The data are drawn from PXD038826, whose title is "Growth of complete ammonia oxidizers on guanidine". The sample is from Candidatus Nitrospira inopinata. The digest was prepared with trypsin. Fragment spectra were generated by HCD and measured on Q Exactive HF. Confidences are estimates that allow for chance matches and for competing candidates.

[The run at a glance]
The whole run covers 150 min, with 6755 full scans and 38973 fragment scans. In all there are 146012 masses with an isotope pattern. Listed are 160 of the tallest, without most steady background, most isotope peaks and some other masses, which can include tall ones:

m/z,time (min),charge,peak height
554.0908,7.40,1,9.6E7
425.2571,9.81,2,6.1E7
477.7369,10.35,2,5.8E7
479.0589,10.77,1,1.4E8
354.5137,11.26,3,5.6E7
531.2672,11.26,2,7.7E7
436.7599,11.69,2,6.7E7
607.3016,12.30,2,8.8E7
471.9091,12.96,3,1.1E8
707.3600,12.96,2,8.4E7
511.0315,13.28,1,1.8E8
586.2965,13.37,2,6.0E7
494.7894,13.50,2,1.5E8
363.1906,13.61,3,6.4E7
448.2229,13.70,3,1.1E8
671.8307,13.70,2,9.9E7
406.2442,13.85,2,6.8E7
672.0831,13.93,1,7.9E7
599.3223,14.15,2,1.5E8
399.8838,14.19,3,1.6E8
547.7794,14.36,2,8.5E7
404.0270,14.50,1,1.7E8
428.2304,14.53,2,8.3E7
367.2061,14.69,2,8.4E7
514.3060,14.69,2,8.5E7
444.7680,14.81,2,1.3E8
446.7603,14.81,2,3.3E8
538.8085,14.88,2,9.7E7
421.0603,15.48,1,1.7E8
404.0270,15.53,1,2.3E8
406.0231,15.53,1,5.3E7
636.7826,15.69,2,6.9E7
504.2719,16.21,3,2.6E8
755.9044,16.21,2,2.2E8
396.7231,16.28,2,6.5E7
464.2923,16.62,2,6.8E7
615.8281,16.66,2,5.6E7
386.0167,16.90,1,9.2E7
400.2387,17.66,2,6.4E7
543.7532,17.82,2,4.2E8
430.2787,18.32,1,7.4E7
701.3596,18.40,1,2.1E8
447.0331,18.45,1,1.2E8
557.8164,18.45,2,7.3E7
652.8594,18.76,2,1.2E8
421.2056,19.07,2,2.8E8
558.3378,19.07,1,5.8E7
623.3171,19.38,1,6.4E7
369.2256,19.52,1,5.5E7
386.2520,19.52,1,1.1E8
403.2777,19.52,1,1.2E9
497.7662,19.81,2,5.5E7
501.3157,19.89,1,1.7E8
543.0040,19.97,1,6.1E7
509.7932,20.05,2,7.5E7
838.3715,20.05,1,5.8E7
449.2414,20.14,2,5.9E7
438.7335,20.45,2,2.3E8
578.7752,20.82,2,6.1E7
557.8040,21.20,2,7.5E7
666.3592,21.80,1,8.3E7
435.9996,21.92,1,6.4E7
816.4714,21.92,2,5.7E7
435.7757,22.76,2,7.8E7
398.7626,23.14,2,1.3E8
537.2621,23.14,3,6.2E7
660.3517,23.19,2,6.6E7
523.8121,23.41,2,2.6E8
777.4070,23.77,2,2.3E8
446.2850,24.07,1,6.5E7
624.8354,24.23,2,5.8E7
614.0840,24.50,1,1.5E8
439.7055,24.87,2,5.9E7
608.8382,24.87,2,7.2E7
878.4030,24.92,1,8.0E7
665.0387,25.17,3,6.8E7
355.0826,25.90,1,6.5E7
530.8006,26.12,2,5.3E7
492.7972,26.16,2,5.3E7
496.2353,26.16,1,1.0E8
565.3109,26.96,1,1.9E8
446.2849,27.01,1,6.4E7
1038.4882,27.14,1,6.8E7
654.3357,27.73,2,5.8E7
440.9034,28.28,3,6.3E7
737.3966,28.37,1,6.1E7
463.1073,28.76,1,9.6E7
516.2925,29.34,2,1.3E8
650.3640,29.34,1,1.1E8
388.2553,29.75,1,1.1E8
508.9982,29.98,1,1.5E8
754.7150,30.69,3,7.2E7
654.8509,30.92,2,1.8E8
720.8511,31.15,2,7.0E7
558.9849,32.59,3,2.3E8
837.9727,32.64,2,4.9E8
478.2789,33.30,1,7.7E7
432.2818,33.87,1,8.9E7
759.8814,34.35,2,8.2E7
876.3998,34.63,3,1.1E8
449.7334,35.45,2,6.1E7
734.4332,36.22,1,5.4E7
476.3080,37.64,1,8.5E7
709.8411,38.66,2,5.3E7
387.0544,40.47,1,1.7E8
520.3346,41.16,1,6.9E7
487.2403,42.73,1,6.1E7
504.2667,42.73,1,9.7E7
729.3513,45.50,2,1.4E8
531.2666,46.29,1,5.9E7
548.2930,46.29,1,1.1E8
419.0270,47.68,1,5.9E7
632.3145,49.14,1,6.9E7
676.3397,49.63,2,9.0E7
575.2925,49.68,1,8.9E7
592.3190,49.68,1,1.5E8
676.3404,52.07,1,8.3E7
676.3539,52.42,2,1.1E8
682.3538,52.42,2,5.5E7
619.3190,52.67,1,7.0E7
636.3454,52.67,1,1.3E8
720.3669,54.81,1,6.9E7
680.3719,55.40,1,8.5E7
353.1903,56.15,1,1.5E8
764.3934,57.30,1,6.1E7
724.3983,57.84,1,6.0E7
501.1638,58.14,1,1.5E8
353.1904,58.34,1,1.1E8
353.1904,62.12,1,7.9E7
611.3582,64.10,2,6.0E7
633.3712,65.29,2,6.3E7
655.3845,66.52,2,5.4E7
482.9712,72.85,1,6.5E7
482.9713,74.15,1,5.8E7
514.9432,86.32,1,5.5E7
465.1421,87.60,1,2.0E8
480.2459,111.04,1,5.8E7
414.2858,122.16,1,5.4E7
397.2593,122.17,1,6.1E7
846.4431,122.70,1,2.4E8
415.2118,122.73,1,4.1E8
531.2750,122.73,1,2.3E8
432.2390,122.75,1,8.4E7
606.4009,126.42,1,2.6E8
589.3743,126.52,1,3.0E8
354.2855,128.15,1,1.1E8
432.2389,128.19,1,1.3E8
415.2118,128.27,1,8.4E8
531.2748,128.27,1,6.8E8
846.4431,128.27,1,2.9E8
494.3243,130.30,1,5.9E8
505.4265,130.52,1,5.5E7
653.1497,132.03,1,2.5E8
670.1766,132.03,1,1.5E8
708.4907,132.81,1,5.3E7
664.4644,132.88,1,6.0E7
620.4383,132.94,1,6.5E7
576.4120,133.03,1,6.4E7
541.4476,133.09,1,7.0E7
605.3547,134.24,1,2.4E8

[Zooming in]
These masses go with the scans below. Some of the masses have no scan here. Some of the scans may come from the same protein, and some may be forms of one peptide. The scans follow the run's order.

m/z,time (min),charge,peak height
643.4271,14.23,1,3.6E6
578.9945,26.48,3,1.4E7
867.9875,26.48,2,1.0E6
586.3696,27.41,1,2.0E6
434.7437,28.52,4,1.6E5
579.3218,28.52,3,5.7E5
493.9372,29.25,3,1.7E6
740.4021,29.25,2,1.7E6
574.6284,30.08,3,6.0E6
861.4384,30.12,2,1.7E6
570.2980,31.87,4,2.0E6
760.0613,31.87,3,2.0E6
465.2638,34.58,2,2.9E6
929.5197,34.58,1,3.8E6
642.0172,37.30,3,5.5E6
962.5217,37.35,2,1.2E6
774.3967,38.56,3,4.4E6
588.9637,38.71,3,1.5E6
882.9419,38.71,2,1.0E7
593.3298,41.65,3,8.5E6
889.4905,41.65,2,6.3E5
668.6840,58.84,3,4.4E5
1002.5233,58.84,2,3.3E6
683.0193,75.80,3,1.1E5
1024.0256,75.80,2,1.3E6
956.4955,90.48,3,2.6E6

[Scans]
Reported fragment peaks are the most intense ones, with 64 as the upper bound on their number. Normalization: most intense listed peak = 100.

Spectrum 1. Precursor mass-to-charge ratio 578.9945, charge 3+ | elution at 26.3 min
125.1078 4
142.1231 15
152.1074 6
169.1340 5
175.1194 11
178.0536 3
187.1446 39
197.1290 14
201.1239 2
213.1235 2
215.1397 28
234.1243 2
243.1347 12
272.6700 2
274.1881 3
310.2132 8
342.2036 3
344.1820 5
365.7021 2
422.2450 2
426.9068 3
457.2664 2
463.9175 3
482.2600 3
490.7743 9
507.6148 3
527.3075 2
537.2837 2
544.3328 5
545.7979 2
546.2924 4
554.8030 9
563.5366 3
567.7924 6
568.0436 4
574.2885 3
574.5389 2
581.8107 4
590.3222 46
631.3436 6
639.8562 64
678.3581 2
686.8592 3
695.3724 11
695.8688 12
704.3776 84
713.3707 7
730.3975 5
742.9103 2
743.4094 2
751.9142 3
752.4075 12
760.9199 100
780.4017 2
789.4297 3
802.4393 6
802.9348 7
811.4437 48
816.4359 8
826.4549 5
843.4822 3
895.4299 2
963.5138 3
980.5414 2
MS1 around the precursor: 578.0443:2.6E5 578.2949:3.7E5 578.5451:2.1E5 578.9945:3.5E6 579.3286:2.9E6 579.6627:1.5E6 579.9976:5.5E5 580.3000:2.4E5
Likeliest peptide: LTLEVAQHLGENRVR, 99%
Ions assigned: 175.1194: y1 | 274.1881: y2 | 544.3328: y4 | 272.6700: y4^2+ | 730.3975: y6 | 365.7021: y6^2+ | 843.4822: y7 | 422.2450: y7^2+ | 980.5414: y8 | 490.7743: y8^2+ | 554.8030: y9^2+ | 590.3222: y10^2+ | 639.8562: y11^2+ | 704.3776: y12^2+ | 760.9199: y13^2+ | 507.6148: y13^3+ | 811.4437: y14^2+ | 215.1397: b2 | 457.2664: b4 | 527.3075: y4-NH3 | 713.3707: y6-NH3 | 826.4549: y7-NH3 | 963.5138: y8-NH3 | 482.2600: y8-NH3^2+ | 545.7979: y9-H2O^2+ | 546.2924: y9-NH3^2+ | 581.8107: y10-NH3^2+ | 631.3436: y11-NH3^2+ | 695.3724: y12-H2O^2+ | 695.8688: y12-NH3^2+ | 751.9142: y13-H2O^2+ | 752.4075: y13-NH3^2+ | 802.4393: y14-H2O^2+ | 802.9348: y14-NH3^2+ | 197.1290: b2-H2O | 310.2132: b3-H2O | 187.1446: a2 | 243.1347: internal LE | 342.2036: internal LEV | 344.1820: internal TLE

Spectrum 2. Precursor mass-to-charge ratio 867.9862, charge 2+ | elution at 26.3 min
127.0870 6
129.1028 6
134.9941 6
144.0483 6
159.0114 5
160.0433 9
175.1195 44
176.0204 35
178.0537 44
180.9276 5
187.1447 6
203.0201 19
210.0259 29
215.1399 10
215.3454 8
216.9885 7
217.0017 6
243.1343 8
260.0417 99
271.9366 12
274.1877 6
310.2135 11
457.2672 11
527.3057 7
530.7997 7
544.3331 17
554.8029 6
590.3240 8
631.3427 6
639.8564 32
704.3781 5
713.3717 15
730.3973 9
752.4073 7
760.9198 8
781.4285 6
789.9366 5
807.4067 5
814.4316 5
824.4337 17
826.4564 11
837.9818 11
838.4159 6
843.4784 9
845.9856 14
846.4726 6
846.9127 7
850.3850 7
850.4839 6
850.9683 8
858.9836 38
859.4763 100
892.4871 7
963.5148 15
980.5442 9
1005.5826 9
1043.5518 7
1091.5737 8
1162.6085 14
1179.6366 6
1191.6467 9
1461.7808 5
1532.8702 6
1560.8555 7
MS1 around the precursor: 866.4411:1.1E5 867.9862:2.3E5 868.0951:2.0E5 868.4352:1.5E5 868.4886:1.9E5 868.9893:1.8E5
The same neutral mass as scan 1, in a different charge state and at about the same time. Shared peaks include that scan's y6, y7, y8, y9^2+, y10^2+, y11^2+, y12^2+ and y13^2+.
Likeliest peptide: LTLEVAQHLGENRVR, 99%
Ions assigned: 175.1195: y1 | 274.1877: y2 | 544.3331: y4 | 730.3973: y6 | 843.4784: y7 | 980.5442: y8 | 554.8029: y9^2+ | 1179.6366: y10 | 590.3240: y10^2+ | 639.8564: y11^2+ | 704.3781: y12^2+ | 760.9198: y13^2+ | 215.1399: b2 | 457.2672: b4 | 892.4871: b8 | 1005.5826: b9 | 1191.6467: b11 | 1461.7808: b13 | 1560.8555: b14 | 527.3057: y4-NH3 | 713.3717: y6-NH3 | 826.4564: y7-NH3 | 963.5148: y8-NH3 | 1091.5737: y9-NH3 | 1162.6085: y10-NH3 | 631.3427: y11-NH3^2+ | 752.4073: y13-NH3^2+ | 310.2135: b3-H2O | 187.1447: a2 | 858.9836: precursor-H2O^2+ | 859.4763: precursor-NH3^2+ | 243.1343: internal LE

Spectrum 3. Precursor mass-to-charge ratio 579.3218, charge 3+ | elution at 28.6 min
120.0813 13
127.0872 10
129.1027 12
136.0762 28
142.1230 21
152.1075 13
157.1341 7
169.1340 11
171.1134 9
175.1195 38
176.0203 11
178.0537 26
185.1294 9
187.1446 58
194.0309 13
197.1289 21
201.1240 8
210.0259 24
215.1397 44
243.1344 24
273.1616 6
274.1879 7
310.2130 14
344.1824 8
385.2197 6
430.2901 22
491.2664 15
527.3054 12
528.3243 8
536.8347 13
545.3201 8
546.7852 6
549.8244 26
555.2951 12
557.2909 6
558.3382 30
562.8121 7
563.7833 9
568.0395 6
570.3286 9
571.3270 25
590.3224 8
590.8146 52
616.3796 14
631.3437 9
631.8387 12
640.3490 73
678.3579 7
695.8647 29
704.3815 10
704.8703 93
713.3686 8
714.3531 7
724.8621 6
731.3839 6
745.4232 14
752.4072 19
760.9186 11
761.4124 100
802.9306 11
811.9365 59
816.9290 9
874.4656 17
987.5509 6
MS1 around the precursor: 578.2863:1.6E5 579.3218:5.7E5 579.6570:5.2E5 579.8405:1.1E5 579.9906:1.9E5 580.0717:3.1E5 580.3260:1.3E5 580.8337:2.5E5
Against scan 1, this peptide measures about 0.98 Da heavier. Shared peaks include that scan's b2, y1 and y2. Moved by the same mass, divided by the ion's charge: that scan's y4 to 545.3201, y4^2+ to 273.1616, y6 to 731.3839, y8^2+ to 491.2664, y9^2+ to 555.2951.
Likeliest peptide: LTLEVAQHLGEN[Deamidated]RVR, 99%
Ions assigned: 175.1195: y1 | 274.1879: y2 | 430.2901: y3 | 545.3201: y4 | 273.1616: y4^2+ | 731.3839: y6 | 491.2664: y8^2+ | 555.2951: y9^2+ | 590.8146: y10^2+ | 640.3490: y11^2+ | 704.8703: y12^2+ | 761.4124: y13^2+ | 811.9365: y14^2+ | 215.1397: b2 | 527.3054: y4-H2O | 713.3686: y6-H2O | 714.3531: y6-NH3 | 546.7852: y9-NH3^2+ | 631.3437: y11-H2O^2+ | 631.8387: y11-NH3^2+ | 695.8647: y12-H2O^2+ | 752.4072: y13-H2O^2+ | 802.9306: y14-H2O^2+ | 197.1289: b2-H2O | 310.2130: b3-H2O | 187.1446: a2 | 171.1134: internal VA | 243.1344: internal LE | 344.1824: internal TLE

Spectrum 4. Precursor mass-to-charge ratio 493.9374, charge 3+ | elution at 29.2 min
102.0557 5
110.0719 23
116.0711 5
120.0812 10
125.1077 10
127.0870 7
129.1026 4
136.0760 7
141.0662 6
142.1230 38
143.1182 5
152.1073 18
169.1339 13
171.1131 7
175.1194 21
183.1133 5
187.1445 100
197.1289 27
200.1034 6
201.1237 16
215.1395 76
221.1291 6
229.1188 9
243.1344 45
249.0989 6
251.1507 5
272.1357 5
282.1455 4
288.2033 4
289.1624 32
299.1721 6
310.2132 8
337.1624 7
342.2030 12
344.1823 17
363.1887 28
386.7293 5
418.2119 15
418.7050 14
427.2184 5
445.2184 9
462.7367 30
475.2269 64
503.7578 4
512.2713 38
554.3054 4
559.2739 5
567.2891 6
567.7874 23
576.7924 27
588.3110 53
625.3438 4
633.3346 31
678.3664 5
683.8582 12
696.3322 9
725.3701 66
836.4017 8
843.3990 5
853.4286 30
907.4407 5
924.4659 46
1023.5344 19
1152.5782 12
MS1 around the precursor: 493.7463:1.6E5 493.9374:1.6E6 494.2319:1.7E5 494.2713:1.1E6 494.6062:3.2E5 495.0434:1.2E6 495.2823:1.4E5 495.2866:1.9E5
Relative to scan 2, the neutral mass is about 255.17 Da lighter. Shared peaks include that scan's b2 and y1. Shifted by that mass, divided by the ion's charge: that scan's y4 to 289.1624 (y2 here), y6 to 475.2269 (y4 here), y7 to 588.3110 (y5 here), y8 to 725.3701 (y6 here), y9^2+ to 427.2184 (y7^2+ here).
Likeliest peptide: LTLEVAQHLGENR, 99%
Ions assigned: 175.1194: y1 | 289.1624: y2 | 475.2269: y4 | 588.3110: y5 | 725.3701: y6 | 363.1887: y6^2+ | 853.4286: y7 | 427.2184: y7^2+ | 924.4659: y8 | 462.7367: y8^2+ | 1023.5344: y9 | 512.2713: y9^2+ | 1152.5782: y10 | 576.7924: y10^2+ | 633.3346: y11^2+ | 683.8582: y12^2+ | 215.1395: b2 | 272.1357: y2-NH3 | 836.4017: y7-NH3 | 418.7050: y7-NH3^2+ | 907.4407: y8-NH3 | 503.7578: y9-NH3^2+ | 567.7874: y10-H2O^2+ | 197.1289: b2-H2O | 310.2132: b3-H2O | 187.1445: a2 | 143.1182: internal VA-CO | 171.1131: internal VA | 200.1034: internal AQ | 201.1237: internal EV-CO | 229.1188: internal EV | 243.1344: internal LE | 251.1507: internal HL | 299.1721: internal VAQ | 337.1624: internal AQH | 342.2030: internal LEV | 344.1823: internal TLE | 102.0557: E immonium | 110.0719: H immonium

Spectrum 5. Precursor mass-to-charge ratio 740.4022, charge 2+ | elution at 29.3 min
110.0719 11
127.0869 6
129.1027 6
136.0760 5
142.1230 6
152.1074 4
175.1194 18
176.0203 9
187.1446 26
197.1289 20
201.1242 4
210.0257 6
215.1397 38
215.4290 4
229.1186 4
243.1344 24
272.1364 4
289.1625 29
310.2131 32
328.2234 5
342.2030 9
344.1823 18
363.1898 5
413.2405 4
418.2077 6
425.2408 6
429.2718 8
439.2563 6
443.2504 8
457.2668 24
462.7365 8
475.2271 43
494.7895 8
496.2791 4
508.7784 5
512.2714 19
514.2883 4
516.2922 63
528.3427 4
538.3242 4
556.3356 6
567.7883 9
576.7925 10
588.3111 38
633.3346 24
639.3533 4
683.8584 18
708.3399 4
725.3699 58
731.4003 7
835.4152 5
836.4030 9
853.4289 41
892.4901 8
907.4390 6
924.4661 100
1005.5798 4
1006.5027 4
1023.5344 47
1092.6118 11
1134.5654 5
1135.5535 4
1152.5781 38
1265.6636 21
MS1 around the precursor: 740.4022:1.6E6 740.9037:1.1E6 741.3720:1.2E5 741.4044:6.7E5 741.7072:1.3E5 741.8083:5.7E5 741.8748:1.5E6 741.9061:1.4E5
The same neutral mass as scan 4, in a different charge state and at about the same time. Recurring here: that scan's y8, y8^2+, y9, y9^2+, y10, y10^2+, y11^2+ and y12^2+.
Likeliest peptide: LTLEVAQHLGENR, 99%
Ions assigned: 175.1194: y1 | 289.1625: y2 | 418.2077: y3 | 475.2271: y4 | 588.3111: y5 | 725.3699: y6 | 363.1898: y6^2+ | 853.4289: y7 | 924.4661: y8 | 462.7365: y8^2+ | 1023.5344: y9 | 512.2714: y9^2+ | 1152.5781: y10 | 576.7925: y10^2+ | 1265.6636: y11 | 633.3346: y11^2+ | 683.8584: y12^2+ | 215.1397: b2 | 328.2234: b3 | 457.2668: b4 | 556.3356: b5 | 892.4901: b8 | 1005.5798: b9 | 272.1364: y2-NH3 | 708.3399: y6-NH3 | 835.4152: y7-H2O | 836.4030: y7-NH3 | 907.4390: y8-NH3 | 1006.5027: y9-NH3 | 1134.5654: y10-H2O | 1135.5535: y10-NH3 | 567.7883: y10-H2O^2+ | 197.1289: b2-H2O | 310.2131: b3-H2O | 439.2563: b4-H2O | 538.3242: b5-H2O | 187.1446: a2 | 429.2718: a4 | 528.3427: a5 | 731.4003: precursor-H2O^2+ | 201.1242: internal EV-CO | 229.1186: internal EV | 243.1344: internal LE | 342.2030: internal LEV | 344.1823: internal TLE | 413.2405: internal LEVA | 443.2504: internal TLEV | 110.0719: H immonium

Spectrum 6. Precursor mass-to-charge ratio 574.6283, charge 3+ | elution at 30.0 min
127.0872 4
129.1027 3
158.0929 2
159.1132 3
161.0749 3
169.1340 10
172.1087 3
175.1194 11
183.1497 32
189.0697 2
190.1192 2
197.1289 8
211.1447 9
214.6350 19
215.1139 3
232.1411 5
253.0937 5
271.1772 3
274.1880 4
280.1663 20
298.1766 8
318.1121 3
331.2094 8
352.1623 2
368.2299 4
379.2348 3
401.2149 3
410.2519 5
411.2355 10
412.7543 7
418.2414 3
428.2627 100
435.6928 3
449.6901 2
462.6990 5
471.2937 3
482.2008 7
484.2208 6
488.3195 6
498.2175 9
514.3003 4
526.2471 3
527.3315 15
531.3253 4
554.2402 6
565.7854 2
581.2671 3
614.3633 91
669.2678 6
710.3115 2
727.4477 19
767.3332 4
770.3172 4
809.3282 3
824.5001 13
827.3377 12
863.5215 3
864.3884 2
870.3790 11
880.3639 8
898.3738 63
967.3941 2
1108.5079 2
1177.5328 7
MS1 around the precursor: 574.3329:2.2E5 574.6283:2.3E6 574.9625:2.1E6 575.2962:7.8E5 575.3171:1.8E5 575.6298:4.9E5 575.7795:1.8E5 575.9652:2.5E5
Likeliest peptide: GMEVHDTGAPISVPVGR, 99%
Ions assigned: 175.1194: y1 | 232.1411: y2 | 331.2094: y3 | 428.2627: y4 | 214.6350: y4^2+ | 527.3315: y5 | 614.3633: y6 | 727.4477: y7 | 824.5001: y8 | 412.7543: y8^2+ | 189.0697: b2 | 318.1121: b3 | 554.2402: b5 | 669.2678: b6 | 770.3172: b7 | 827.3377: b8 | 898.3738: b9 | 449.6901: b9^2+ | 498.2175: b10^2+ | 1108.5079: b11 | 158.0929: y1-NH3 | 215.1139: y2-NH3 | 410.2519: y4-H2O | 411.2355: y4-NH3 | 809.3282: b8-H2O | 880.3639: b9-H2O | 1177.5328: b12-H2O | 161.0749: a2 | 526.2471: a5 | 870.3790: a9 | 169.1340: internal VP-CO | 183.1497: internal PI-CO | 197.1289: internal VP | 211.1447: internal PI | 253.0937: internal HD | 280.1663: internal PIS-H2O | 298.1766: internal PIS | 352.1623: internal VHD

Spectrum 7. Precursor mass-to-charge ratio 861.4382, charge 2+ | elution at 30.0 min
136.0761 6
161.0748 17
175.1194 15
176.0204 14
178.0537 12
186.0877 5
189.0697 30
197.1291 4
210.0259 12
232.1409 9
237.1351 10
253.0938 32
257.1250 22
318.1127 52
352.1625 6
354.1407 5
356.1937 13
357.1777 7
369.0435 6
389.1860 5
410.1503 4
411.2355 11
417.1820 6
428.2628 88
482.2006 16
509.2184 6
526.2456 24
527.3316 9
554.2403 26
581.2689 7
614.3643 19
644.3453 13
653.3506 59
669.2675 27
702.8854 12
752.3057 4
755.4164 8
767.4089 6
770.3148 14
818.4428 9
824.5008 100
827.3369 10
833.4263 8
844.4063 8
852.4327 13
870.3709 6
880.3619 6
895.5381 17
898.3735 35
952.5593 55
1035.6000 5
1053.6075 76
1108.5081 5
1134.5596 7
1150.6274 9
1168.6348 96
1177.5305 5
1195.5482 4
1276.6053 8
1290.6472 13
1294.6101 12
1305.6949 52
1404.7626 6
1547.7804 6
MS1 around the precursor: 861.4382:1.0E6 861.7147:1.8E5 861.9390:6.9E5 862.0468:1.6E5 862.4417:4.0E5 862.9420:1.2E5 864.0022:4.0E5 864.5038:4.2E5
Same neutral mass as scan 6, in a different charge state and at about the same time. Shared peaks include that scan's b9, b11, y1, y2, y4, y5, y6 and y8.
Likeliest peptide: GMEVHDTGAPISVPVGR, 99%
Ions assigned: 175.1194: y1 | 232.1409: y2 | 428.2628: y4 | 527.3316: y5 | 614.3643: y6 | 824.5008: y8 | 895.5381: y9 | 952.5593: y10 | 1053.6075: y11 | 1168.6348: y12 | 1305.6949: y13 | 653.3506: y13^2+ | 1404.7626: y14 | 702.8854: y14^2+ | 767.4089: y15^2+ | 189.0697: b2 | 318.1127: b3 | 417.1820: b4 | 554.2403: b5 | 669.2675: b6 | 770.3148: b7 | 827.3369: b8 | 898.3735: b9 | 1108.5081: b11 | 1195.5482: b12 | 1294.6101: b13 | 411.2355: y4-NH3 | 1035.6000: y11-H2O | 1150.6274: y12-H2O | 644.3453: y13-H2O^2+ | 752.3057: b7-H2O | 880.3619: b9-H2O | 1177.5305: b12-H2O | 1276.6053: b13-H2O | 161.0748: a2 | 389.1860: a4 | 526.2456: a5 | 852.4327: precursor-H2O^2+ | 197.1291: internal VP | 237.1351: internal VH | 253.0938: internal HD | 352.1625: internal VHD | 354.1407: internal HDT

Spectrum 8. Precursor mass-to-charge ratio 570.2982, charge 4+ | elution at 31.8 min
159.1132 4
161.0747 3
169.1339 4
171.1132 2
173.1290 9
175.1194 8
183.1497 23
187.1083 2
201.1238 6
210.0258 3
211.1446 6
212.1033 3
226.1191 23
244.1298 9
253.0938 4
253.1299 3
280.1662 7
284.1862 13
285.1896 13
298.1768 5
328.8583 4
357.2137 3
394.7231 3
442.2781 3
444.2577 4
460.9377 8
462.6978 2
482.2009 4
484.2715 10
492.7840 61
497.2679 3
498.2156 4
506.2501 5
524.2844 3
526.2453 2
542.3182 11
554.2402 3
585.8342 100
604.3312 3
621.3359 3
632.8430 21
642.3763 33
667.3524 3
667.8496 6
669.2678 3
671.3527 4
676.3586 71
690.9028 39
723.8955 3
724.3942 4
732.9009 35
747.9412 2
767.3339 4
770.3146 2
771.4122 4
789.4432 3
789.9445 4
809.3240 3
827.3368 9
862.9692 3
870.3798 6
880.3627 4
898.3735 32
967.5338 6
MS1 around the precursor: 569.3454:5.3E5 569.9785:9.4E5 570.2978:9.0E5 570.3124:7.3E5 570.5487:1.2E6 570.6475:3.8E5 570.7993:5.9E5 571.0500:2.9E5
Compared with scan 6, this peptide measures about 556.30 Da heavier. Recurring here: that scan's b5, b6, b7, b8, b9, b10^2+ and y1. Moved by the same mass, divided by the ion's charge: scan 6's y4^2+ to 492.7840 (y9^2+ here), y8^2+ to 690.9028 (y13^2+ here).
Likeliest peptide: GMEVHDTGAPISVPVGRETLGR, 99%
Ions assigned: 175.1194: y1 | 394.7231: y7^2+ | 444.2577: y8^2+ | 492.7840: y9^2+ | 328.8583: y9^3+ | 542.3182: y10^2+ | 585.8342: y11^2+ | 642.3763: y12^2+ | 690.9028: y13^2+ | 460.9377: y13^3+ | 862.9692: y17^2+ | 621.3359: y18^3+ | 554.2402: b5 | 669.2678: b6 | 770.3146: b7 | 827.3368: b8 | 898.3735: b9 | 498.2156: b10^2+ | 771.4122: y7-NH3 | 967.5338: y9-NH3 | 484.2715: y9-NH3^2+ | 809.3240: b8-H2O | 880.3627: b9-H2O | 161.0747: a2 | 526.2453: a5 | 870.3798: a9 | 159.1132: internal SV-CO | 171.1132: internal LG | 173.1290: internal IS-CO | 183.1497: internal PI-CO | 187.1083: internal SV | 201.1238: internal IS | 211.1446: internal PI | 226.1191: internal GAP | 253.0938: internal HD | 280.1662: internal PIS-H2O | 298.1768: internal PIS

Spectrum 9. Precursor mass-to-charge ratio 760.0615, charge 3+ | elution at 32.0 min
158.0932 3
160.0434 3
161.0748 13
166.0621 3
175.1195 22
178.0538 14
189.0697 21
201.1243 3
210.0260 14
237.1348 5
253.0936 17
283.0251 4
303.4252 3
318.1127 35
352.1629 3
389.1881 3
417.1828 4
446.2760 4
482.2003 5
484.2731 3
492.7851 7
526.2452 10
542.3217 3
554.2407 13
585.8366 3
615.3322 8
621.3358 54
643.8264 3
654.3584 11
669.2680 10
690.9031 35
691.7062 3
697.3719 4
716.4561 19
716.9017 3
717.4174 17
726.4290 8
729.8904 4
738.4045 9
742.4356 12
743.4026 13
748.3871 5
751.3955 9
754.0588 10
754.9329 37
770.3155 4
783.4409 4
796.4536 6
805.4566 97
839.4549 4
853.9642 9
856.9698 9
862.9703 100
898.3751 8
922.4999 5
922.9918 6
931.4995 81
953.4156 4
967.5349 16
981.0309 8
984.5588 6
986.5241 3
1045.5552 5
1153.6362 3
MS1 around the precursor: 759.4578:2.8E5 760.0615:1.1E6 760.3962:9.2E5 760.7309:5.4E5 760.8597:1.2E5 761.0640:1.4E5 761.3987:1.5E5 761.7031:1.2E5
Same neutral mass as scan 8, at another charge and at about the same time. Recurring here: scan 8's b7, b9, y1, y9^2+, y10^2+, y11^2+, y13^2+ and y17^2+.
Likeliest peptide: GMEVHDTGAPISVPVGRETLGR, 99%
Ions assigned: 175.1195: y1 | 446.2760: y4 | 984.5588: y9 | 492.7851: y9^2+ | 542.3217: y10^2+ | 585.8366: y11^2+ | 690.9031: y13^2+ | 726.4290: y14^2+ | 754.9329: y15^2+ | 805.4566: y16^2+ | 862.9703: y17^2+ | 931.4995: y18^2+ | 981.0309: y19^2+ | 654.3584: y19^3+ | 1045.5552: y20^2+ | 697.3719: y20^3+ | 189.0697: b2 | 318.1127: b3 | 417.1828: b4 | 554.2407: b5 | 669.2680: b6 | 770.3155: b7 | 898.3751: b9 | 158.0932: y1-NH3 | 967.5349: y9-NH3 | 484.2731: y9-NH3^2+ | 1153.6362: y11-NH3 | 717.4174: y14-H2O^2+ | 796.4536: y16-H2O^2+ | 853.9642: y17-H2O^2+ | 922.4999: y18-H2O^2+ | 922.9918: y18-NH3^2+ | 161.0748: a2 | 389.1881: a4 | 526.2452: a5 | 754.0588: precursor-H2O^3+ | 201.1243: internal IS | 237.1348: internal VH | 253.0936: internal HD | 352.1629: internal VHD

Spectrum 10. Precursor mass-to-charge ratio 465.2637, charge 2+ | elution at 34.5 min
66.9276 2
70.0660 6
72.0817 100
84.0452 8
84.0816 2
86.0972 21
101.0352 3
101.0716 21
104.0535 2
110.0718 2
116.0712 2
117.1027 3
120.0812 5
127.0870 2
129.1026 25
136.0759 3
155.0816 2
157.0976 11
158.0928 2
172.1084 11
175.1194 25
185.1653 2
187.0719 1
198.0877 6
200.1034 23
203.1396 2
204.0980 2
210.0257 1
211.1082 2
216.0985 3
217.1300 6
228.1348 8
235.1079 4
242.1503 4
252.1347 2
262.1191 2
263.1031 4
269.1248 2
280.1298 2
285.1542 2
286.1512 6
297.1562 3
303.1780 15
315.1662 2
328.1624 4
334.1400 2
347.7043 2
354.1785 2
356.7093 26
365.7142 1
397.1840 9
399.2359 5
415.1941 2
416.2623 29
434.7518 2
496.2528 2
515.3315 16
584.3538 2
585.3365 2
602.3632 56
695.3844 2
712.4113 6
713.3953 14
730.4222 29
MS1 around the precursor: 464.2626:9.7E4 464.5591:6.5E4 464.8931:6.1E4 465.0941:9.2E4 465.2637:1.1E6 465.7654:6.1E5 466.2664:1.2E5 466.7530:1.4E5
Likeliest peptide: [Carbamyl]-GVQSVLQR, 85%
Ions assigned: 175.1194: y1 | 303.1780: y2 | 416.2623: y3 | 515.3315: y4 | 602.3632: y5 | 730.4222: y6 | 365.7142: y6^2+ | 101.0352: b1 | 200.1034: b2 | 328.1624: b3 | 415.1941: b4 | 158.0928: y1-NH3 | 286.1512: y2-NH3 | 399.2359: y3-NH3 | 584.3538: y5-H2O | 585.3365: y5-NH3 | 712.4113: y6-H2O | 713.3953: y6-NH3 | 356.7093: y6-H2O^2+ | 397.1840: b4-H2O | 496.2528: b5-H2O | 172.1084: a2 | 198.0877: internal QS-H2O | 216.0985: internal QS | 228.1348: internal VQ | 242.1503: internal LQ | 297.1562: internal VQS-H2O | 315.1662: internal VQS | 72.0817: V immonium | 84.0452: Q-NH3 immonium | 86.0972: L/I immonium | 101.0716: Q immonium

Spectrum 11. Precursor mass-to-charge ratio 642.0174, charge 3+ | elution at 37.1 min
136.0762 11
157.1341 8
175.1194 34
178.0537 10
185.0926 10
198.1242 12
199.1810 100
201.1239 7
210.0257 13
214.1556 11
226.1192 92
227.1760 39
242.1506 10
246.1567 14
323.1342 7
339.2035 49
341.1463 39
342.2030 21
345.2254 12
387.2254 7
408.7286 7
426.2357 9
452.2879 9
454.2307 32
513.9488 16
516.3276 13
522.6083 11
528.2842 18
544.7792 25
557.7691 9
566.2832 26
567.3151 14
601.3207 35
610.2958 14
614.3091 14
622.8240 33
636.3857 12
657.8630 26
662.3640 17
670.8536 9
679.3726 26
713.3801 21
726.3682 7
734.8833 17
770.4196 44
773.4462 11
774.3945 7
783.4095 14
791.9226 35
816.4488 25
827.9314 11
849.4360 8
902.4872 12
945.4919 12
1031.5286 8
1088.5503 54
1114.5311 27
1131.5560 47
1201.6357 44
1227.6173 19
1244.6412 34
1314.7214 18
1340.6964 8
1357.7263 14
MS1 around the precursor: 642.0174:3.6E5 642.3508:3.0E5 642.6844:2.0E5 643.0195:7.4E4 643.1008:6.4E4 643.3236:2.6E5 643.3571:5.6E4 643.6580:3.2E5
Likeliest peptide: no peptide assigned

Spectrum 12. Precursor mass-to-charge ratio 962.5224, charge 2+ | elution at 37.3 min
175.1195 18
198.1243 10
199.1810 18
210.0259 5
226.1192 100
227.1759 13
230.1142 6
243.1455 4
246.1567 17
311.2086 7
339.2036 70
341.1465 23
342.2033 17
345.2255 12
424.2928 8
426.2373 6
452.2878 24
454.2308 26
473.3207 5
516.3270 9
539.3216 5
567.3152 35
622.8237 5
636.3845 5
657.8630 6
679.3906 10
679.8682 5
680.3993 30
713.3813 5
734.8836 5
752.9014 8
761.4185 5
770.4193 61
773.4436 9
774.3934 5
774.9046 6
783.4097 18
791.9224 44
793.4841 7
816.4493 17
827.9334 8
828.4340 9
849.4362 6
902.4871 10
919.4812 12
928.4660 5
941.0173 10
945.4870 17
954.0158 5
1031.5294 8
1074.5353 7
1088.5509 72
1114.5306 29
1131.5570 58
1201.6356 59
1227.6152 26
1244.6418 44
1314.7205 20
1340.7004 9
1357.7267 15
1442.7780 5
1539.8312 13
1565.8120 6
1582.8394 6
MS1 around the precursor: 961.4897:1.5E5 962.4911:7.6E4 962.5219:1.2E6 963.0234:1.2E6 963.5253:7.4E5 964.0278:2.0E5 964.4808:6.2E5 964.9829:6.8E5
Likeliest peptide: ILDPQIIGEEHYK[Carbamyl]VAR, 90%
Ions assigned: 175.1195: y1 | 246.1567: y2 | 345.2255: y3 | 516.3270: y4 | 679.3906: y5 | 816.4493: y6 | 945.4870: y7 | 1074.5353: y8 | 1131.5570: y9 | 1244.6418: y10 | 622.8237: y10^2+ | 1357.7267: y11 | 1582.8394: y13 | 791.9224: y13^2+ | 849.4362: y14^2+ | 227.1759: b2 | 342.2033: b3 | 567.3152: b5 | 680.3993: b6 | 793.4841: b7 | 928.4660: y7-NH3 | 1114.5306: y9-NH3 | 1340.7004: y11-NH3 | 734.8836: y12-NH3^2+ | 1565.8120: y13-NH3 | 783.4097: y13-NH3^2+ | 199.1810: a2 | 539.3216: a5 | 954.0158: precursor-NH3^2+ | 198.1243: internal PQ-CO | 226.1192: internal PQ | 339.2036: internal PQI | 341.1465: internal DPQ | 452.2878: internal PQII | 454.2308: internal LDPQ

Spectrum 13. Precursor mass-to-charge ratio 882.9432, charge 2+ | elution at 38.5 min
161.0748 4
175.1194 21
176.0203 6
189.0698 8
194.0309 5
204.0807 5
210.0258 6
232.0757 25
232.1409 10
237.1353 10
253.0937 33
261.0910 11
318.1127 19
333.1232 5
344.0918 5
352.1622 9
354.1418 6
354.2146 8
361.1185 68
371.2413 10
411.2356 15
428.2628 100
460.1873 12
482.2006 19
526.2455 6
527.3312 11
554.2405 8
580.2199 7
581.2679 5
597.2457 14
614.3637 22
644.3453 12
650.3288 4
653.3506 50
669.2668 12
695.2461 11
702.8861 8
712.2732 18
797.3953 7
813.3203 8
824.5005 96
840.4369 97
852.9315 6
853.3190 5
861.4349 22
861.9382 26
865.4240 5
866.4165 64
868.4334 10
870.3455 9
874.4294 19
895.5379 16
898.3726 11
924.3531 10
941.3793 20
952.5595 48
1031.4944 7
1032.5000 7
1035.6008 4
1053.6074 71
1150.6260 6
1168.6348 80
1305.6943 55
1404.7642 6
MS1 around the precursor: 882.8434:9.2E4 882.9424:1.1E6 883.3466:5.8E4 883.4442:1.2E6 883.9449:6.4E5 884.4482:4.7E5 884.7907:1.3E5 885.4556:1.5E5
Against scan 6, this peptide measures about 43.01 Da heavier. The peaks in common include scan 6's y1, y2, y4, y5, y6 and y8. Moved by the same mass: that scan's b2 to 232.0757, b3 to 361.1185, b5 to 597.2457, b6 to 712.2732, b7 to 813.3203.
Likeliest peptide: [Carbamyl]-GMEVHDTGAPISVPVGR, 90%
Ions assigned: 175.1194: y1 | 232.1409: y2 | 428.2628: y4 | 527.3312: y5 | 614.3637: y6 | 824.5005: y8 | 895.5379: y9 | 952.5595: y10 | 1053.6074: y11 | 1168.6348: y12 | 1305.6943: y13 | 653.3506: y13^2+ | 1404.7642: y14 | 702.8861: y14^2+ | 232.0757: b2 | 361.1185: b3 | 460.1873: b4 | 597.2457: b5 | 712.2732: b6 | 813.3203: b7 | 870.3455: b8 | 941.3793: b9 | 411.2356: y4-NH3 | 1035.6008: y11-H2O | 1150.6260: y12-H2O | 644.3453: y13-H2O^2+ | 204.0807: a2 | 333.1232: a3 | 874.4294: precursor-NH3^2+ | 237.1353: internal VH | 253.0937: internal HD | 261.0910: internal ME | 352.1622: internal VHD | 354.1418: internal HDT

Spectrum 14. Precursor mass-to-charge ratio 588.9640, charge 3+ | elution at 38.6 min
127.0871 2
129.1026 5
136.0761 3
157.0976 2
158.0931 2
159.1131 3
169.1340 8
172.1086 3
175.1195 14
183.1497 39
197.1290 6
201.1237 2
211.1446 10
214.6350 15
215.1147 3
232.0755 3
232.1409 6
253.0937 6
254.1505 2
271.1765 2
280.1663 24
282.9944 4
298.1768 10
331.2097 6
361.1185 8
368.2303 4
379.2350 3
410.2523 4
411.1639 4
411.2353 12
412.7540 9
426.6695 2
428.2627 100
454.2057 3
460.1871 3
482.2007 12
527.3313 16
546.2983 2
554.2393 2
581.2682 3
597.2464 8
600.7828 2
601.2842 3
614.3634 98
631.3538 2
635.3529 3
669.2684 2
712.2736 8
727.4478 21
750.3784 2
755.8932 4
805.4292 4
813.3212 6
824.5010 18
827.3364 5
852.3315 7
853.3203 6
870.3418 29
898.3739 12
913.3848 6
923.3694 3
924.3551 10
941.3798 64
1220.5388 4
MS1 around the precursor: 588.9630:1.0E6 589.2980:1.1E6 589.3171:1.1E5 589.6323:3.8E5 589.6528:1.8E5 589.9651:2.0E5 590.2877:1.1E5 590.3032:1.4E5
The same neutral mass as scan 13, in a different charge state and at about the same time. Recurring here: that scan's b8, b9, y1, y2, y4, y5, y6 and y8.
Likeliest peptide: [Carbamyl]-GMEVHDTGAPISVPVGR, 90%
Ions assigned: 175.1195: y1 | 232.1409: y2 | 331.2097: y3 | 428.2627: y4 | 214.6350: y4^2+ | 527.3313: y5 | 614.3634: y6 | 727.4478: y7 | 824.5010: y8 | 412.7540: y8^2+ | 232.0755: b2 | 361.1185: b3 | 460.1871: b4 | 597.2464: b5 | 712.2736: b6 | 813.3212: b7 | 870.3418: b8 | 941.3798: b9 | 158.0931: y1-NH3 | 215.1147: y2-NH3 | 410.2523: y4-H2O | 411.2353: y4-NH3 | 852.3315: b8-H2O | 426.6695: b8-H2O^2+ | 923.3694: b9-H2O | 1220.5388: b12-H2O | 913.3848: a9 | 129.1026: internal VG-CO | 157.0976: internal VG | 169.1340: internal VP-CO | 183.1497: internal PI-CO | 197.1290: internal VP | 201.1237: internal IS | 211.1446: internal PI | 253.0937: internal HD | 254.1505: internal PVG | 280.1663: internal PIS-H2O | 298.1768: internal PIS | 411.1639: internal HDTG

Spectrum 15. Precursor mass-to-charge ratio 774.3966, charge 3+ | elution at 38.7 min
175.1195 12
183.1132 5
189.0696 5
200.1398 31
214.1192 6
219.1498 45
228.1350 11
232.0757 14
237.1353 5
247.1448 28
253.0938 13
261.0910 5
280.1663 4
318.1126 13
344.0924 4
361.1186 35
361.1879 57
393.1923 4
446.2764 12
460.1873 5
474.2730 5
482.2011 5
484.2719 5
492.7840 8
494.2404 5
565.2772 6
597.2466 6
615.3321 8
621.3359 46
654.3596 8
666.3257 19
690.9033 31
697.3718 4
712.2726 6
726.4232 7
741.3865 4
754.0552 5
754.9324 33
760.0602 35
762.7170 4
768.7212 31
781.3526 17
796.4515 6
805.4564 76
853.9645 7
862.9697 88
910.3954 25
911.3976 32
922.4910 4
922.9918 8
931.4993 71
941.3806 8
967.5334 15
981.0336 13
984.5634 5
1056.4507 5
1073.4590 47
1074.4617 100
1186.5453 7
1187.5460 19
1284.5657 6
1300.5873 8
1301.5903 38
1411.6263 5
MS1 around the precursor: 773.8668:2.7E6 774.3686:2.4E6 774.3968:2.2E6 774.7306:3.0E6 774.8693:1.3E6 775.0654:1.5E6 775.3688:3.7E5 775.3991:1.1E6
Against scan 8, this peptide measures about 43.00 Da heavier. The peaks in common include scan 8's y1, y9^2+, y13^2+ and y17^2+. Moved by the same mass: scan 8's b5 to 597.2466, b6 to 712.2726, b9 to 941.3806.
Likeliest peptide: [Carbamyl]-GMEVHDTGAPISVPVGRETLGR, 80%
Ions assigned: 175.1195: y1 | 446.2764: y4 | 984.5634: y9 | 492.7840: y9^2+ | 690.9033: y13^2+ | 726.4232: y14^2+ | 754.9324: y15^2+ | 805.4564: y16^2+ | 862.9697: y17^2+ | 931.4993: y18^2+ | 981.0336: y19^2+ | 654.3596: y19^3+ | 697.3718: y20^3+ | 232.0757: b2 | 361.1186: b3 | 460.1873: b4 | 597.2466: b5 | 712.2726: b6 | 941.3806: b9 | 967.5334: y9-NH3 | 484.2719: y9-NH3^2+ | 796.4515: y16-H2O^2+ | 853.9645: y17-H2O^2+ | 922.4910: y18-H2O^2+ | 922.9918: y18-NH3^2+ | 768.7212: precursor-NH3^3+ | 237.1353: internal VH | 253.0938: internal HD | 261.0910: internal ME

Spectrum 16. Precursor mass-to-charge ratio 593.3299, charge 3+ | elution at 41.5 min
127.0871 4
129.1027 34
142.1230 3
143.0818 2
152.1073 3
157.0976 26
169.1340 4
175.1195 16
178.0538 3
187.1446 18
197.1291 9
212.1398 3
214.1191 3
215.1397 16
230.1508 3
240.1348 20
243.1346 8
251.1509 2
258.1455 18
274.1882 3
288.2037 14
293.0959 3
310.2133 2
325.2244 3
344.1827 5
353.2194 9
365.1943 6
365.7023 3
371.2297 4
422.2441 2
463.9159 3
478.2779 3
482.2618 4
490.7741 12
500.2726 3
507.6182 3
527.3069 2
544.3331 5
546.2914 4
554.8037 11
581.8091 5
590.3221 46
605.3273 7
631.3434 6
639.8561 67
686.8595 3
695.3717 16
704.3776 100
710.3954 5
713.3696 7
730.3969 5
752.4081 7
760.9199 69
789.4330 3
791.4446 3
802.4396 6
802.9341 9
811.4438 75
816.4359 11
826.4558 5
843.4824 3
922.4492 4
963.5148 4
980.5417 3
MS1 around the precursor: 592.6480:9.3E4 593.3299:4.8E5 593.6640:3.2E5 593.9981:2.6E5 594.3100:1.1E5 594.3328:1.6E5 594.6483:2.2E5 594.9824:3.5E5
Against scan 1, the neutral mass is about 43.01 Da heavier. The peaks in common include scan 1's y8^2+, y9^2+, y10^2+, y11^2+, y12^2+, y13^2+, y13^3+ and y14^2+. Moved by the same mass: scan 1's b2 to 258.1455, b4 to 500.2726.
Likeliest peptide: [Carbamyl]-LTLEVAQHLGENRVR, 85%
Ions assigned: 175.1195: y1 | 274.1882: y2 | 544.3331: y4 | 730.3969: y6 | 365.7023: y6^2+ | 843.4824: y7 | 422.2441: y7^2+ | 980.5417: y8 | 490.7741: y8^2+ | 554.8037: y9^2+ | 590.3221: y10^2+ | 639.8561: y11^2+ | 704.3776: y12^2+ | 760.9199: y13^2+ | 507.6182: y13^3+ | 811.4438: y14^2+ | 157.0976: b1 | 258.1455: b2 | 371.2297: b3 | 500.2726: b4 | 802.4396: b14^2+ | 527.3069: y4-NH3 | 713.3696: y6-NH3 | 826.4558: y7-NH3 | 963.5148: y8-NH3 | 546.2914: y9-NH3^2+ | 581.8091: y10-NH3^2+ | 631.3434: y11-NH3^2+ | 695.3717: y12-H2O^2+ | 752.4081: y13-NH3^2+ | 802.9341: y14-NH3^2+ | 240.1348: b2-H2O | 353.2194: b3-H2O | 482.2618: b4-H2O | 129.1027: a1 | 230.1508: a2 | 187.1446: internal TL-CO | 197.1291: internal TL-H2O | 215.1397: internal TL | 243.1346: internal LE | 251.1509: internal HL | 344.1827: internal TLE

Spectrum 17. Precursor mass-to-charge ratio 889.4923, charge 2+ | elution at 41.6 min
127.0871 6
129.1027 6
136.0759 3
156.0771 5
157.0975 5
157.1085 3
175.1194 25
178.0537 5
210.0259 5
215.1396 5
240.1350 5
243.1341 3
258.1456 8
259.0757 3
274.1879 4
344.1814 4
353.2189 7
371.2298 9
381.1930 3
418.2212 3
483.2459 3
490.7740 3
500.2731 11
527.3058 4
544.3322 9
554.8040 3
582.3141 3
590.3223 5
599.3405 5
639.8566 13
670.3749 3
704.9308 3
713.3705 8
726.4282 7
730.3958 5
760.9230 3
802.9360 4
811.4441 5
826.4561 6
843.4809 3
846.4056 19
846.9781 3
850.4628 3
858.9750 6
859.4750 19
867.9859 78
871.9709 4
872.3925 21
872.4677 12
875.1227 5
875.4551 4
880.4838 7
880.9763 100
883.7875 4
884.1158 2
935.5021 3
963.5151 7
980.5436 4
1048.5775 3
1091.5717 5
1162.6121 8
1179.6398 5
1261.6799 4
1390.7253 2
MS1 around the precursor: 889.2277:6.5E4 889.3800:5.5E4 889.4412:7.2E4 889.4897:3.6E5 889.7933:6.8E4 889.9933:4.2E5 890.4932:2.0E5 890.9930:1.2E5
Same neutral mass as scan 16, in a different charge state and at about the same time. The peaks in common include that scan's y7, y8, y8^2+, y9^2+, y10^2+, y11^2+, y13^2+ and y14^2+.
Likeliest peptide: [Carbamyl]-LTLEVAQHLGENRVR, 75%
Ions assigned: 175.1194: y1 | 274.1879: y2 | 544.3322: y4 | 730.3958: y6 | 843.4809: y7 | 980.5436: y8 | 490.7740: y8^2+ | 554.8040: y9^2+ | 1179.6398: y10 | 590.3223: y10^2+ | 639.8566: y11^2+ | 760.9230: y13^2+ | 811.4441: y14^2+ | 157.0975: b1 | 258.1456: b2 | 371.2298: b3 | 500.2731: b4 | 599.3405: b5 | 670.3749: b6 | 935.5021: b8 | 1048.5775: b9 | 157.1085: y1-H2O | 527.3058: y4-NH3 | 713.3705: y6-NH3 | 826.4561: y7-NH3 | 963.5151: y8-NH3 | 1091.5717: y9-NH3 | 1162.6121: y10-NH3 | 1261.6799: y11-NH3 | 1390.7253: y12-NH3 | 802.9360: y14-NH3^2+ | 240.1350: b2-H2O | 353.2189: b3-H2O | 129.1027: a1 | 880.4838: precursor-H2O^2+ | 880.9763: precursor-NH3^2+ | 215.1396: internal TL | 243.1341: internal LE | 344.1814: internal TLE

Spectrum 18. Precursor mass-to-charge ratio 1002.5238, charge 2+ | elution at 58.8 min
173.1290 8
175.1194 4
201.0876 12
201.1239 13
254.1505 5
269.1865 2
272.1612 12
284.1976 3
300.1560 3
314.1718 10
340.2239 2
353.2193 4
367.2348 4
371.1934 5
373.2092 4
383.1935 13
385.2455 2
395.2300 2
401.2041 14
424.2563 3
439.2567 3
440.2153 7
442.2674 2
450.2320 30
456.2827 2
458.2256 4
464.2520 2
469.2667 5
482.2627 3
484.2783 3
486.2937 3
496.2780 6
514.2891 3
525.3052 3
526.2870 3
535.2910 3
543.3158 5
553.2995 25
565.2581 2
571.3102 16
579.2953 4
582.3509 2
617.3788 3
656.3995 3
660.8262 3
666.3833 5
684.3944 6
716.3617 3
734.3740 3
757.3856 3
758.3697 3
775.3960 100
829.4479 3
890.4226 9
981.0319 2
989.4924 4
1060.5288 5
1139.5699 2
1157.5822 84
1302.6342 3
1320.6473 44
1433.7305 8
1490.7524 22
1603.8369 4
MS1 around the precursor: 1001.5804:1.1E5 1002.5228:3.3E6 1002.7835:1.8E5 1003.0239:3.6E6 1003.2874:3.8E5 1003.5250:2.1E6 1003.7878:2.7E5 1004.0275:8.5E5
Likeliest peptide: SLAELGIYPAVDPLDSTSR, 99%
Ions assigned: 175.1194: y1 | 450.2320: y4 | 565.2581: y5 | 775.3960: y7 | 890.4226: y8 | 989.4924: y9 | 1060.5288: y10 | 1157.5822: y11 | 579.2953: y11^2+ | 1320.6473: y12 | 660.8262: y12^2+ | 1433.7305: y13 | 1490.7524: y14 | 1603.8369: y15 | 201.1239: b2 | 272.1612: b3 | 401.2041: b4 | 514.2891: b5 | 571.3102: b6 | 684.3944: b7 | 757.3856: y7-H2O | 758.3697: y7-NH3 | 1139.5699: y11-H2O | 1302.6342: y12-H2O | 254.1505: b3-H2O | 383.1935: b4-H2O | 496.2780: b5-H2O | 553.2995: b6-H2O | 666.3833: b7-H2O | 829.4479: b8-H2O | 173.1290: a2 | 373.2092: a4 | 486.2937: a5 | 543.3158: a6 | 656.3995: a7 | 201.0876: internal AE | 284.1976: internal LGI | 300.1560: internal ELG | 314.1718: internal LAE | 371.1934: internal AELG

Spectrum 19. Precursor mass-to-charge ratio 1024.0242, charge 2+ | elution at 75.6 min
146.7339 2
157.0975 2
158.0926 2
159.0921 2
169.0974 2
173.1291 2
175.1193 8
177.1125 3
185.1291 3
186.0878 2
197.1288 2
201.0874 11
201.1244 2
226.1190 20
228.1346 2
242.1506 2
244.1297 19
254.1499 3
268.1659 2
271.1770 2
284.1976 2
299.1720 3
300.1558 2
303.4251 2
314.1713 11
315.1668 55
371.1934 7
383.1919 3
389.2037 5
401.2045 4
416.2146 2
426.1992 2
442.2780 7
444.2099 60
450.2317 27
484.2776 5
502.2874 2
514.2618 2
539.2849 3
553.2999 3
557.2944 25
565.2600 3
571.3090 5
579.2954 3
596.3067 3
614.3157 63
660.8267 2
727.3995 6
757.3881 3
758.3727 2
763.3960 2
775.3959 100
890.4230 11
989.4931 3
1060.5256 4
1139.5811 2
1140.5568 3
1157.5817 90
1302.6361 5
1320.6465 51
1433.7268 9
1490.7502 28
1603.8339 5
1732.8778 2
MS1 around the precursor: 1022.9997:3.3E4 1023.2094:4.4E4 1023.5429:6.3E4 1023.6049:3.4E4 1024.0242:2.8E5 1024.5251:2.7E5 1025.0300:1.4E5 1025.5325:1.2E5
Compared with scan 18, the neutral mass is about 43.00 Da heavier. Shared peaks include that scan's y10, y11, y11^2+, y12, y12^2+, y13, y14 and y15. Moved by the same mass: scan 18's b2 to 244.1297, b3 to 315.1668, b4 to 444.2099, b5 to 557.2944, b6 to 614.3157.
Likeliest peptide: [Carbamyl]-SLAELGIYPAVDPLDSTSR, 90%
Ions assigned: 175.1193: y1 | 450.2317: y4 | 565.2600: y5 | 775.3959: y7 | 890.4230: y8 | 989.4931: y9 | 1060.5256: y10 | 1157.5817: y11 | 579.2954: y11^2+ | 1320.6465: y12 | 660.8267: y12^2+ | 1433.7268: y13 | 1490.7502: y14 | 1603.8339: y15 | 1732.8778: y16 | 244.1297: b2 | 315.1668: b3 | 444.2099: b4 | 557.2944: b5 | 614.3157: b6 | 727.3995: b7 | 158.0926: y1-NH3 | 757.3881: y7-H2O | 758.3727: y7-NH3 | 1139.5811: y11-H2O | 1140.5568: y11-NH3 | 1302.6361: y12-H2O | 226.1190: b2-H2O | 426.1992: b4-H2O | 539.2849: b5-H2O | 596.3067: b6-H2O | 416.2146: a4 | 169.0974: internal PA | 185.1291: internal LA | 201.0874: internal AE | 268.1659: internal PAV | 284.1976: internal LGI | 300.1558: internal ELG | 314.1713: internal LAE | 371.1934: internal AELG | 383.1919: internal PAVD

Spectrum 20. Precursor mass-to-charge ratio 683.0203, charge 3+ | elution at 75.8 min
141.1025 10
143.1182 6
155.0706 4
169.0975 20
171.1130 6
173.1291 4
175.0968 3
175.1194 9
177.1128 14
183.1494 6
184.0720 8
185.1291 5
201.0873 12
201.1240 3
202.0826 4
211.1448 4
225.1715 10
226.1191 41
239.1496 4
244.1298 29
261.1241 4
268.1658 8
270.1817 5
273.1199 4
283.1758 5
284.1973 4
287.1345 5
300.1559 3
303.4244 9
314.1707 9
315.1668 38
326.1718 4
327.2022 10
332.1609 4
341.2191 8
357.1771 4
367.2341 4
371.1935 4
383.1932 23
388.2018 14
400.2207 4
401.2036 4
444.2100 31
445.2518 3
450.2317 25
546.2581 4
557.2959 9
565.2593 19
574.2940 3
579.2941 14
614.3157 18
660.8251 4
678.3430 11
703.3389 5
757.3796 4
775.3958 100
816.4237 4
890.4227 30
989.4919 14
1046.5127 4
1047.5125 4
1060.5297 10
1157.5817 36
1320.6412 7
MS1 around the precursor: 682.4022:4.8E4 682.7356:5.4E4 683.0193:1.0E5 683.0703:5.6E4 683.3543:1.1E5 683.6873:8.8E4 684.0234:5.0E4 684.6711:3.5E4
The same neutral mass as scan 19, at another charge and at about the same time. Shared peaks include scan 19's y7, y8, y9, y10, y11, y11^2+, y12 and y12^2+.
Likeliest peptide: [Carbamyl]-SLAELGIYPAVDPLDSTSR, 90%
Ions assigned: 175.1194: y1 | 450.2317: y4 | 565.2593: y5 | 678.3430: y6 | 775.3958: y7 | 388.2018: y7^2+ | 890.4227: y8 | 989.4919: y9 | 1060.5297: y10 | 1157.5817: y11 | 579.2941: y11^2+ | 1320.6412: y12 | 660.8251: y12^2+ | 244.1298: b2 | 315.1668: b3 | 444.2100: b4 | 557.2959: b5 | 614.3157: b6 | 757.3796: y7-H2O | 226.1191: b2-H2O | 141.1025: internal PA-CO | 143.1182: internal LG-CO | 169.0975: internal PA | 171.1130: internal LG | 183.1494: internal PL-CO | 185.1291: internal LA | 201.0873: internal AE | 211.1448: internal PL | 261.1241: internal YP | 268.1658: internal PAV | 284.1973: internal LGI | 300.1559: internal ELG | 314.1707: internal LAE | 326.1718: internal DPL | 332.1609: internal YPA | 371.1935: internal AELG | 383.1932: internal PAVD

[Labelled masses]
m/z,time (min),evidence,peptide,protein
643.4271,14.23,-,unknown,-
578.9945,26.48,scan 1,LTLEVAQHLGENRVR,atpD
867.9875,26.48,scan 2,LTLEVAQHLGENRVR,atpD
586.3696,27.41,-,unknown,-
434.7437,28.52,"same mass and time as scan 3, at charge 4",LTLEVAQHLGEN[Deamidated]RVR,atpD
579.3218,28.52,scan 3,LTLEVAQHLGEN[Deamidated]RVR,atpD
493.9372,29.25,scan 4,LTLEVAQHLGENR,atpD
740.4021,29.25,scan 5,LTLEVAQHLGENR,atpD
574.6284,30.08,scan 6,GMEVHDTGAPISVPVGR,atpD
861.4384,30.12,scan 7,GMEVHDTGAPISVPVGR,atpD
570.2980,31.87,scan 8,GMEVHDTGAPISVPVGRETLGR,atpD
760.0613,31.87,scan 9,GMEVHDTGAPISVPVGRETLGR,atpD
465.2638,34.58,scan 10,[Carbamyl]-GVQSVLQR,atpD
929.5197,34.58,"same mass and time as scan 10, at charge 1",[Carbamyl]-GVQSVLQR,atpD
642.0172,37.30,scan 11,unknown,-
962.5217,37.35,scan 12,ILDPQIIGEEHYK[Carbamyl]VAR,atpD
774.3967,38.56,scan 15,[Carbamyl]-GMEVHDTGAPISVPVGRETLGR (uncertain),"atpD, if the peptide is right"
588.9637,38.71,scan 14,[Carbamyl]-GMEVHDTGAPISVPVGR,atpD
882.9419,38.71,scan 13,[Carbamyl]-GMEVHDTGAPISVPVGR,atpD
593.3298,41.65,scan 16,[Carbamyl]-LTLEVAQHLGENRVR,atpD
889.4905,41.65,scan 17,[Carbamyl]-LTLEVAQHLGENRVR (uncertain),"atpD, if the peptide is right"
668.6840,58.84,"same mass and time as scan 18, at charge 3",SLAELGIYPAVDPLDSTSR,atpD
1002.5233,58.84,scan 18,SLAELGIYPAVDPLDSTSR,atpD
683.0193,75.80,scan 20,[Carbamyl]-SLAELGIYPAVDPLDSTSR,atpD
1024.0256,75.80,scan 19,[Carbamyl]-SLAELGIYPAVDPLDSTSR,atpD
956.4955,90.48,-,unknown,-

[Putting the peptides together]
- Scans 1, 2, 3, 4, 5, 6, 7, 8, 9, 10, 12, 13, 14, 16, 18, 19 and 20: 7 peptides of ATP synthase subunit beta (atpD, A0A0S4KNY5, Candidatus Nitrospira). These scans cover residues 47-61, 74-95 and 341-383 of its 480 residues. Scans 15 and 17 may belong here too.